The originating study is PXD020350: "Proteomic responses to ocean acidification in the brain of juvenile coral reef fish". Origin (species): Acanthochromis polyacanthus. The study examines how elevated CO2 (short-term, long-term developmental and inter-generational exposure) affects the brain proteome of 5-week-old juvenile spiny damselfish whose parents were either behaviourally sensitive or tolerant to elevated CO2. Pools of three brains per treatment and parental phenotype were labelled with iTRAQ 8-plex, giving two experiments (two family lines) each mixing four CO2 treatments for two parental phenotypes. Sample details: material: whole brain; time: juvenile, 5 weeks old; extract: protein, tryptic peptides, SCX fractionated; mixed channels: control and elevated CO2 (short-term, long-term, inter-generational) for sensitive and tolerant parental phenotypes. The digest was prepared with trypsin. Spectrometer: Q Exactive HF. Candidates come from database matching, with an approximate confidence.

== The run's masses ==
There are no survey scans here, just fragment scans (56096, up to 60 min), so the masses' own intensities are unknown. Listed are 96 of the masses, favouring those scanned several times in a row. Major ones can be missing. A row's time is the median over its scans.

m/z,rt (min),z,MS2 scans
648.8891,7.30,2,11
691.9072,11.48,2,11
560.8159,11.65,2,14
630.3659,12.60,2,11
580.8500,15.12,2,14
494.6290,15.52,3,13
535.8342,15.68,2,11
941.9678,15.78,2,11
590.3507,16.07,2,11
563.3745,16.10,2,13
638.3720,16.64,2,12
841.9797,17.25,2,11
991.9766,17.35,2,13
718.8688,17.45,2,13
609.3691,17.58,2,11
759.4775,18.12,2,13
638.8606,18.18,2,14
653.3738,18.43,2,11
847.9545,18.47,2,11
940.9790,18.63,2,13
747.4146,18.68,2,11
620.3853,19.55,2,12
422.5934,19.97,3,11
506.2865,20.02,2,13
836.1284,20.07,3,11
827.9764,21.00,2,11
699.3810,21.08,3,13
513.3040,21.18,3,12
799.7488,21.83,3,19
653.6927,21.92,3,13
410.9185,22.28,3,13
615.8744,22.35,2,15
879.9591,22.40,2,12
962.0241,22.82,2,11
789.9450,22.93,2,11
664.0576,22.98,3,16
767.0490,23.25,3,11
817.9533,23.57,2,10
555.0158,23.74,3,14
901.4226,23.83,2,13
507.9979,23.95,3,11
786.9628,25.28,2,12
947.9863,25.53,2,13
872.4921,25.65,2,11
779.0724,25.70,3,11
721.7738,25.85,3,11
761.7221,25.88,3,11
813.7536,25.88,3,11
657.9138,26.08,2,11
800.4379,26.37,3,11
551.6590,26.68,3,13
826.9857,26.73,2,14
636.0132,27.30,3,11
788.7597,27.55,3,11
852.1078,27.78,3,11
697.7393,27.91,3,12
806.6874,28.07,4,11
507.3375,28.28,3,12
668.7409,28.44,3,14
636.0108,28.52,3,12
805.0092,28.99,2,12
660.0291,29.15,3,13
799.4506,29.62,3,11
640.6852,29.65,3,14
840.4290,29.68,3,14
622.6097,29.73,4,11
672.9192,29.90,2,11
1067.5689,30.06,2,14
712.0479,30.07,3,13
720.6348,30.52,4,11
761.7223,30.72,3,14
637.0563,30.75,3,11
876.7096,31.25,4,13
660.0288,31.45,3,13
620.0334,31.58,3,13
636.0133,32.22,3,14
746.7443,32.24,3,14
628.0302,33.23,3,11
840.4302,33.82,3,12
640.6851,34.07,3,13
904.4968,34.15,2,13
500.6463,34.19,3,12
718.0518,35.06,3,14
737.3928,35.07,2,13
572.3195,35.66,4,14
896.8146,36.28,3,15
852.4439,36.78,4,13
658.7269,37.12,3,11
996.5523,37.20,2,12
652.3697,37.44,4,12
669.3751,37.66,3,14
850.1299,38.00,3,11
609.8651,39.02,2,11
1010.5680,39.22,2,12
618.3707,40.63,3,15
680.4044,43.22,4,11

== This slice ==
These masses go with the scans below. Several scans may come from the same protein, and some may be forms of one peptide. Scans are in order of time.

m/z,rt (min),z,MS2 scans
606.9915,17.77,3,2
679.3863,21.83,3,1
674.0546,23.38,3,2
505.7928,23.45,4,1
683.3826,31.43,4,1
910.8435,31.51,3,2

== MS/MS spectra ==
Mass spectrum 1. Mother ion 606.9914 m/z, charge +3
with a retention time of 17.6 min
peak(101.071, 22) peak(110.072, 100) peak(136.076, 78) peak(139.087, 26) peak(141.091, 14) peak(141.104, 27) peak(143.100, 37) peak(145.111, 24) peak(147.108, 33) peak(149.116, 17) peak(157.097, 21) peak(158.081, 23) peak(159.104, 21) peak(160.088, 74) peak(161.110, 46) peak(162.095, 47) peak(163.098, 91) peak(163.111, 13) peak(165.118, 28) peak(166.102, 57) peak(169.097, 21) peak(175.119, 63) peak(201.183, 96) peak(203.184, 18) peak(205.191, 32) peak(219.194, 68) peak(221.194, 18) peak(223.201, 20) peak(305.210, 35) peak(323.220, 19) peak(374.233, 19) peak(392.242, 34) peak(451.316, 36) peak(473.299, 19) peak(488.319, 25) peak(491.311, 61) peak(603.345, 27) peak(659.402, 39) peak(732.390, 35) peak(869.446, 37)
Peptide call: [iTRAQ8plex]-SVPAYQHEDIISR (confidence 0.99)
Protein: Zinc finger protein 618 (A0A3Q1EGK6)
Peaks accounted for:
peak(101.071, 22)(imm Q) peak(110.072, 100)(imm H) peak(136.076, 78)(imm Y) peak(139.087, 26)(none) peak(141.091, 14)(none) peak(141.104, 27)(none) peak(143.100, 37)(none) peak(145.111, 24)(none) peak(147.108, 33)(none) peak(149.116, 17)(none) peak(157.097, 21)(none) peak(158.081, 23)(none) peak(159.104, 21)(none) peak(160.088, 74)(none) peak(161.110, 46)(none) peak(162.095, 47)(none) peak(163.098, 91)(none) peak(163.111, 13)(none) peak(165.118, 28)(none) peak(166.102, 57)(none) peak(169.097, 21)(none) peak(175.119, 63)(y1) peak(201.183, 96)(none) peak(203.184, 18)(none) peak(205.191, 32)(none) peak(219.194, 68)(none) peak(221.194, 18)(none) peak(223.201, 20)(none) peak(305.210, 35)(intact tag) peak(323.220, 19)(none) peak(374.233, 19)(none) peak(392.242, 34)(b1) peak(451.316, 36)(none) peak(473.299, 19)(b2-H2O) peak(488.319, 25)(y4) peak(491.311, 61)(b2) peak(603.345, 27)(y5) peak(659.402, 39)(b4) peak(732.390, 35)(y6) peak(869.446, 37)(y7)

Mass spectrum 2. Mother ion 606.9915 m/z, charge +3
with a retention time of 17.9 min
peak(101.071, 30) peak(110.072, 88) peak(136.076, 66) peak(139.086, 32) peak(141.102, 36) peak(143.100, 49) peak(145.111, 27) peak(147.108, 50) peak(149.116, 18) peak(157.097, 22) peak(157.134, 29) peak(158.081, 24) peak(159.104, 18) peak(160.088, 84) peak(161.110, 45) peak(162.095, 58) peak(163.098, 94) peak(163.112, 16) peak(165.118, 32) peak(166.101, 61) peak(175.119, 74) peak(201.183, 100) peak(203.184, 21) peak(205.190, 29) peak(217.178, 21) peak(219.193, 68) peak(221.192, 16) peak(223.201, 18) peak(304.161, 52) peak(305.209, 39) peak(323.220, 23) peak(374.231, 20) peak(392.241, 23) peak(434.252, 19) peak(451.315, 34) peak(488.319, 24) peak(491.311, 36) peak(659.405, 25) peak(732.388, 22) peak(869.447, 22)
Same precursor as scan 1 and at about the same time. The peaks in common include scan 1's b1, b2, b4, y1, y4, y6 and y7.
Peptide call: [iTRAQ8plex]-SVPAYQHEDIISR (confidence 0.99)
Protein: Zinc finger protein 618 (A0A3Q1EGK6)
Peaks accounted for:
peak(101.071, 30)(imm Q) peak(110.072, 88)(imm H) peak(136.076, 66)(imm Y) peak(139.086, 32)(none) peak(141.102, 36)(none) peak(143.100, 49)(none) peak(145.111, 27)(none) peak(147.108, 50)(none) peak(149.116, 18)(none) peak(157.097, 22)(none) peak(157.134, 29)(none) peak(158.081, 24)(none) peak(159.104, 18)(none) peak(160.088, 84)(none) peak(161.110, 45)(none) peak(162.095, 58)(none) peak(163.098, 94)(none) peak(163.112, 16)(none) peak(165.118, 32)(none) peak(166.101, 61)(none) peak(175.119, 74)(y1) peak(201.183, 100)(none) peak(203.184, 21)(none) peak(205.190, 29)(none) peak(217.178, 21)(none) peak(219.193, 68)(none) peak(221.192, 16)(none) peak(223.201, 18)(none) peak(304.161, 52)(none) peak(305.209, 39)(none) peak(323.220, 23)(none) peak(374.231, 20)(none) peak(392.241, 23)(b1) peak(434.252, 19)(none) peak(451.315, 34)(none) peak(488.319, 24)(y4) peak(491.311, 36)(b2) peak(659.405, 25)(b4) peak(732.388, 22)(y6) peak(869.447, 22)(y7)

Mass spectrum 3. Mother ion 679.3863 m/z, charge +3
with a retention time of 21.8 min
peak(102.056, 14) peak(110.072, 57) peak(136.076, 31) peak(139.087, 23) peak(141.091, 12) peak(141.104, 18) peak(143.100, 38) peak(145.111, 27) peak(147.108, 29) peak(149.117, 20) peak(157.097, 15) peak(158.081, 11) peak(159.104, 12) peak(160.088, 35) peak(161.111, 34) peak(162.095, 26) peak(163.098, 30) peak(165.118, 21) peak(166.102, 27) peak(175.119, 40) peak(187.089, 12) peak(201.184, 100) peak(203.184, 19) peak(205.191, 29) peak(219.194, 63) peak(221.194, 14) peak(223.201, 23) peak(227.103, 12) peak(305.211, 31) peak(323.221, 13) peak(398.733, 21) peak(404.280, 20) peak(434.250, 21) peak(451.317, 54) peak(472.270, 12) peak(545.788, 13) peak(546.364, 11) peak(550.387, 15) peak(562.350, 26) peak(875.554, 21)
Peptide call: [iTRAQ8plex]-VGTPHFM[Oxidation]APEVVK[iTRAQ8plex] (confidence 0.99)
Protein: Peripheral plasma membrane protein CASK (A0A3Q1G0Q3)
Peaks accounted for:
peak(102.056, 14)(imm E) peak(110.072, 57)(imm H) peak(136.076, 31)(none) peak(139.087, 23)(none) peak(141.091, 12)(none) peak(141.104, 18)(none) peak(143.100, 38)(none) peak(145.111, 27)(none) peak(147.108, 29)(none) peak(149.117, 20)(none) peak(157.097, 15)(none) peak(158.081, 11)(none) peak(159.104, 12)(none) peak(160.088, 35)(none) peak(161.111, 34)(none) peak(162.095, 26)(none) peak(163.098, 30)(none) peak(165.118, 21)(none) peak(166.102, 27)(none) peak(175.119, 40)(none) peak(187.089, 12)(none) peak(201.184, 100)(none) peak(203.184, 19)(none) peak(205.191, 29)(none) peak(219.194, 63)(none) peak(221.194, 14)(none) peak(223.201, 23)(none) peak(227.103, 12)(none) peak(305.211, 31)(intact tag) peak(323.221, 13)(none) peak(398.733, 21)(b5^2) peak(404.280, 20)(b1) peak(434.250, 21)(none) peak(451.317, 54)(y1) peak(472.270, 12)(b6^2) peak(545.788, 13)(b7^2) peak(546.364, 11)(none) peak(550.387, 15)(y2) peak(562.350, 26)(b3) peak(875.554, 21)(y5)

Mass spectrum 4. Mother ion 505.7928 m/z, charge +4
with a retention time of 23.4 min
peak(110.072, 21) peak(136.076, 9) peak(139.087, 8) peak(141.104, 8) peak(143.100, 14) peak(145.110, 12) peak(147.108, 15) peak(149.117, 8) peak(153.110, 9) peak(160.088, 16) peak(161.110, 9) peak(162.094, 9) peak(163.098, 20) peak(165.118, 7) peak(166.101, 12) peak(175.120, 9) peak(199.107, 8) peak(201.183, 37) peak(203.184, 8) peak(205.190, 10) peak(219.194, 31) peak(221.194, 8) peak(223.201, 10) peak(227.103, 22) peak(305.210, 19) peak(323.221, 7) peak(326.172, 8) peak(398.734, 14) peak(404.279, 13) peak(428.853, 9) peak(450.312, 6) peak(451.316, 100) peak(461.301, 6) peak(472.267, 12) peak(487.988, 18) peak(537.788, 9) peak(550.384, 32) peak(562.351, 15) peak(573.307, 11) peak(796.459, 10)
Against scan 3, the neutral mass is about 15.99 Da lighter. Recurring here: scan 3's b1, b3, b5^2, b6^2, y1 and y2. Shifted by that mass, divided by the ion's charge: scan 3's b7^2 to 537.788.
Peptide call: [iTRAQ8plex]-VGTPHFMAPEVVK[iTRAQ8plex] (confidence 0.99)
Protein: Peripheral plasma membrane protein CASK (A0A3Q1G0Q3)
Peaks accounted for:
peak(110.072, 21)(imm H) peak(136.076, 9)(none) peak(139.087, 8)(none) peak(141.104, 8)(none) peak(143.100, 14)(none) peak(145.110, 12)(none) peak(147.108, 15)(none) peak(149.117, 8)(none) peak(153.110, 9)(none) peak(160.088, 16)(none) peak(161.110, 9)(none) peak(162.094, 9)(none) peak(163.098, 20)(none) peak(165.118, 7)(none) peak(166.101, 12)(none) peak(175.120, 9)(none) peak(199.107, 8)(none) peak(201.183, 37)(none) peak(203.184, 8)(none) peak(205.190, 10)(none) peak(219.194, 31)(none) peak(221.194, 8)(none) peak(223.201, 10)(none) peak(227.103, 22)(none) peak(305.210, 19)(intact tag) peak(323.221, 7)(none) peak(326.172, 8)(int PEV) peak(398.734, 14)(b5^2) peak(404.279, 13)(b1) peak(428.853, 9)(none) peak(450.312, 6)(none) peak(451.316, 100)(y1) peak(461.301, 6)(b2) peak(472.267, 12)(b6^2) peak(487.988, 18)(none) peak(537.788, 9)(b7^2) peak(550.384, 32)(y2) peak(562.351, 15)(b3) peak(573.307, 11)(b8^2) peak(796.459, 10)(b5)

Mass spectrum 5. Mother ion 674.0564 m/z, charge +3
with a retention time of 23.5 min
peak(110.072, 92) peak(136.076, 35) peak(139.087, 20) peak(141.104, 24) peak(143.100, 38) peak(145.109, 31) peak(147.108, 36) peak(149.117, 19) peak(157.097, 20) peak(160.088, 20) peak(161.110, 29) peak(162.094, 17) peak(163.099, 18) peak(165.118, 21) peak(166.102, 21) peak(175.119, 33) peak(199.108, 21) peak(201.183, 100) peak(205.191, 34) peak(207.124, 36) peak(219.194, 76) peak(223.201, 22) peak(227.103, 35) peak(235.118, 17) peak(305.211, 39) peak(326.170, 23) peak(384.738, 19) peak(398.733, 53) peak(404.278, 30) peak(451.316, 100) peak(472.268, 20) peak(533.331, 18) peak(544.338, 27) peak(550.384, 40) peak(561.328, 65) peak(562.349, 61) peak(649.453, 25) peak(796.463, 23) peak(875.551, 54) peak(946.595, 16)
Same neutral mass as scan 4, in a different charge state and at about the same time. Recurring here: scan 4's b1, b3, b5, b5^2, b6^2, y1 and y2.
Peptide call: [iTRAQ8plex]-VGTPHFMAPEVVK[iTRAQ8plex] (confidence 0.99)
Protein: Peripheral plasma membrane protein CASK (A0A3Q1G0Q3)
Peaks accounted for:
peak(110.072, 92)(imm H) peak(136.076, 35)(none) peak(139.087, 20)(none) peak(141.104, 24)(none) peak(143.100, 38)(none) peak(145.109, 31)(none) peak(147.108, 36)(none) peak(149.117, 19)(none) peak(157.097, 20)(none) peak(160.088, 20)(none) peak(161.110, 29)(none) peak(162.094, 17)(none) peak(163.099, 18)(none) peak(165.118, 21)(none) peak(166.102, 21)(none) peak(175.119, 33)(none) peak(199.108, 21)(none) peak(201.183, 100)(none) peak(205.191, 34)(none) peak(207.124, 36)(none) peak(219.194, 76)(none) peak(223.201, 22)(none) peak(227.103, 35)(none) peak(235.118, 17)(none) peak(305.211, 39)(intact tag) peak(326.170, 23)(int PEV) peak(384.738, 19)(none) peak(398.733, 53)(b5^2) peak(404.278, 30)(b1) peak(451.316, 100)(y1) peak(472.268, 20)(b6^2) peak(533.331, 18)(none) peak(544.338, 27)(b3-H2O) peak(550.384, 40)(y2) peak(561.328, 65)(none) peak(562.349, 61)(b3) peak(649.453, 25)(y3) peak(796.463, 23)(b5) peak(875.551, 54)(y5) peak(946.595, 16)(y6)

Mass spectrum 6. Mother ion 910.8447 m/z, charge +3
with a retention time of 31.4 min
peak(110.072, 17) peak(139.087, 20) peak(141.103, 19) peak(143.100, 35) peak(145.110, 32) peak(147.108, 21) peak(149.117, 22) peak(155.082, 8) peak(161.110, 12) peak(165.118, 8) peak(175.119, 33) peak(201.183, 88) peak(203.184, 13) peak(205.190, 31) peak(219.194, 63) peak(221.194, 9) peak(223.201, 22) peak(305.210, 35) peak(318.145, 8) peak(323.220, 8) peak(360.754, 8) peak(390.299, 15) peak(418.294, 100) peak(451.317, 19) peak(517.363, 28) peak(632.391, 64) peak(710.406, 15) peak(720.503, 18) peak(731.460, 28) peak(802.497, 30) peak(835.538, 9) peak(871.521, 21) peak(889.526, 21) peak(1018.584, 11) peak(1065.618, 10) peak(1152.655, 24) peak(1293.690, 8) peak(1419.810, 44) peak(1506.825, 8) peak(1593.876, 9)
Peptide call: [iTRAQ8plex]-IVDVASFTSSPGLSTEDLK[iTRAQ8plex]R (confidence 0.99)
Protein: Peripheral plasma membrane protein CASK (A0A3Q1G0Q3)
Peaks accounted for:
peak(110.072, 17)(none) peak(139.087, 20)(none) peak(141.103, 19)(none) peak(143.100, 35)(none) peak(145.110, 32)(none) peak(147.108, 21)(none) peak(149.117, 22)(none) peak(155.082, 8)(int PG) peak(161.110, 12)(none) peak(165.118, 8)(none) peak(175.119, 33)(y1) peak(201.183, 88)(none) peak(203.184, 13)(none) peak(205.190, 31)(none) peak(219.194, 63)(none) peak(221.194, 9)(none) peak(223.201, 22)(none) peak(305.210, 35)(intact tag) peak(318.145, 8)(none) peak(323.220, 8)(none) peak(360.754, 8)(y3^2) peak(390.299, 15)(a1) peak(418.294, 100)(b1) peak(451.317, 19)(none) peak(517.363, 28)(b2) peak(632.391, 64)(b3) peak(710.406, 15)(y10^2) peak(720.503, 18)(y3) peak(731.460, 28)(b4) peak(802.497, 30)(b5) peak(835.538, 9)(y4) peak(871.521, 21)(b6-H2O) peak(889.526, 21)(b6) peak(1018.584, 11)(b7-H2O) peak(1065.618, 10)(y6) peak(1152.655, 24)(y7) peak(1293.690, 8)(b10-H2O) peak(1419.810, 44)(y10) peak(1506.825, 8)(y11) peak(1593.876, 9)(y12)

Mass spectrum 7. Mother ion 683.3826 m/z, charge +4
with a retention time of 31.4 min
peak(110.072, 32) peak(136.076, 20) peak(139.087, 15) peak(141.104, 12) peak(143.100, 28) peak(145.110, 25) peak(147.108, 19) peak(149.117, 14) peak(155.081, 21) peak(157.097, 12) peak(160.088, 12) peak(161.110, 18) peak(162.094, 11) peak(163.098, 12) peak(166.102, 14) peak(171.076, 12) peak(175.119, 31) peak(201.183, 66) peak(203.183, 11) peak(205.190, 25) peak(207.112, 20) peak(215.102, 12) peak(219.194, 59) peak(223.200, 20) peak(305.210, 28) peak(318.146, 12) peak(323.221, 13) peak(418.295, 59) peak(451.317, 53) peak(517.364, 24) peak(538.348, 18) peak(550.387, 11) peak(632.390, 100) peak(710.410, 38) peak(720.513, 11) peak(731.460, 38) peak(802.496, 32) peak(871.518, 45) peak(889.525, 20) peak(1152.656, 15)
Same neutral mass as scan 6, at another charge and at about the same time. Recurring here: scan 6's b3, b4, b5, b6, y1, y3, y7 and y10^2.
Peptide call: [iTRAQ8plex]-IVDVASFTSSPGLSTEDLK[iTRAQ8plex]R (confidence 0.99)
Protein: Peripheral plasma membrane protein CASK (A0A3Q1G0Q3)
Peaks accounted for:
peak(110.072, 32)(none) peak(136.076, 20)(none) peak(139.087, 15)(none) peak(141.104, 12)(none) peak(143.100, 28)(none) peak(145.110, 25)(none) peak(147.108, 19)(none) peak(149.117, 14)(none) peak(155.081, 21)(none) peak(157.097, 12)(none) peak(160.088, 12)(none) peak(161.110, 18)(none) peak(162.094, 11)(none) peak(163.098, 12)(none) peak(166.102, 14)(none) peak(171.076, 12)(none) peak(175.119, 31)(y1) peak(201.183, 66)(none) peak(203.183, 11)(none) peak(205.190, 25)(none) peak(207.112, 20)(none) peak(215.102, 12)(none) peak(219.194, 59)(none) peak(223.200, 20)(none) peak(305.210, 28)(intact tag) peak(318.146, 12)(none) peak(323.221, 13)(none) peak(418.295, 59)(b1) peak(451.317, 53)(none) peak(517.364, 24)(b2) peak(538.348, 18)(none) peak(550.387, 11)(none) peak(632.390, 100)(b3) peak(710.410, 38)(y10^2) peak(720.513, 11)(y3) peak(731.460, 38)(b4) peak(802.496, 32)(b5) peak(871.518, 45)(b6-H2O) peak(889.525, 20)(b6) peak(1152.656, 15)(y7)

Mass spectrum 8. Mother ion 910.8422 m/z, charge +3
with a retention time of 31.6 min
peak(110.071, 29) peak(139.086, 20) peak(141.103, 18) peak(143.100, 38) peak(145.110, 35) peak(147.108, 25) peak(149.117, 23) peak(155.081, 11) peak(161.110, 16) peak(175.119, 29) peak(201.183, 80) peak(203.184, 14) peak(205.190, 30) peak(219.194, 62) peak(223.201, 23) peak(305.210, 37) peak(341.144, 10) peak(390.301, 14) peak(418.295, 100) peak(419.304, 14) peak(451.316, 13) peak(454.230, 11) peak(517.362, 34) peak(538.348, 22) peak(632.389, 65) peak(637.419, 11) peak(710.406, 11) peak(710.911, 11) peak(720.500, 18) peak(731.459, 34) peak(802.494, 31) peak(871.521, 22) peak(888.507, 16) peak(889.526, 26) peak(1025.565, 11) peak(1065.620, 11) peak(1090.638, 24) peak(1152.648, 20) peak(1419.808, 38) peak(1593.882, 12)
Same neutral mass as scan 7, at another charge and at about the same time. Recurring here: scan 7's b3, b4, b5, b6, y1, y3, y7 and y10^2.
Peptide call: [iTRAQ8plex]-IVDVASFTSSPGLSTEDLK[iTRAQ8plex]R (confidence 0.99)
Protein: Peripheral plasma membrane protein CASK (A0A3Q1G0Q3)
Peaks accounted for:
peak(110.071, 29)(none) peak(139.086, 20)(none) peak(141.103, 18)(none) peak(143.100, 38)(none) peak(145.110, 35)(none) peak(147.108, 25)(none) peak(149.117, 23)(none) peak(155.081, 11)(int PG) peak(161.110, 16)(none) peak(175.119, 29)(y1) peak(201.183, 80)(none) peak(203.184, 14)(none) peak(205.190, 30)(none) peak(219.194, 62)(none) peak(223.201, 23)(none) peak(305.210, 37)(intact tag) peak(341.144, 10)(none) peak(390.301, 14)(a1) peak(418.295, 100)(b1) peak(419.304, 14)(none) peak(451.316, 13)(none) peak(454.230, 11)(none) peak(517.362, 34)(b2) peak(538.348, 22)(none) peak(632.389, 65)(b3) peak(637.419, 11)(none) peak(710.406, 11)(y10^2) peak(710.911, 11)(y10^2 iso1) peak(720.500, 18)(y3) peak(731.459, 34)(b4) peak(802.494, 31)(b5) peak(871.521, 22)(b6-H2O) peak(888.507, 16)(none) peak(889.526, 26)(b6) peak(1025.565, 11)(none) peak(1065.620, 11)(y6) peak(1090.638, 24)(none) peak(1152.648, 20)(y7) peak(1419.808, 38)(y10) peak(1593.882, 12)(y12)

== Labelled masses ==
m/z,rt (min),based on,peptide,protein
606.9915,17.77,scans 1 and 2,[iTRAQ8plex]-SVPAYQHEDIISR,Zinc finger protein 618 (A0A3Q1EGK6)
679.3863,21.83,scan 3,[iTRAQ8plex]-VGTPHFM[Oxidation]APEVVK[iTRAQ8plex],Peripheral plasma membrane protein CASK (A0A3Q1G0Q3)
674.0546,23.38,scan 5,[iTRAQ8plex]-VGTPHFMAPEVVK[iTRAQ8plex],Peripheral plasma membrane protein CASK (A0A3Q1G0Q3)
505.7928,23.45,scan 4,[iTRAQ8plex]-VGTPHFMAPEVVK[iTRAQ8plex],Peripheral plasma membrane protein CASK (A0A3Q1G0Q3)
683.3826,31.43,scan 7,[iTRAQ8plex]-IVDVASFTSSPGLSTEDLK[iTRAQ8plex]R,Peripheral plasma membrane protein CASK (A0A3Q1G0Q3)
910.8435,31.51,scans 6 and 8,[iTRAQ8plex]-IVDVASFTSSPGLSTEDLK[iTRAQ8plex]R,Peripheral plasma membrane protein CASK (A0A3Q1G0Q3)

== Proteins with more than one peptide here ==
- Scans 3, 4, 5, 6, 7 and 8: 2 peptides of Peripheral plasma membrane protein CASK (A0A3Q1G0Q3). These scans cover residues 44-63 and 182-194 of its 942 residues.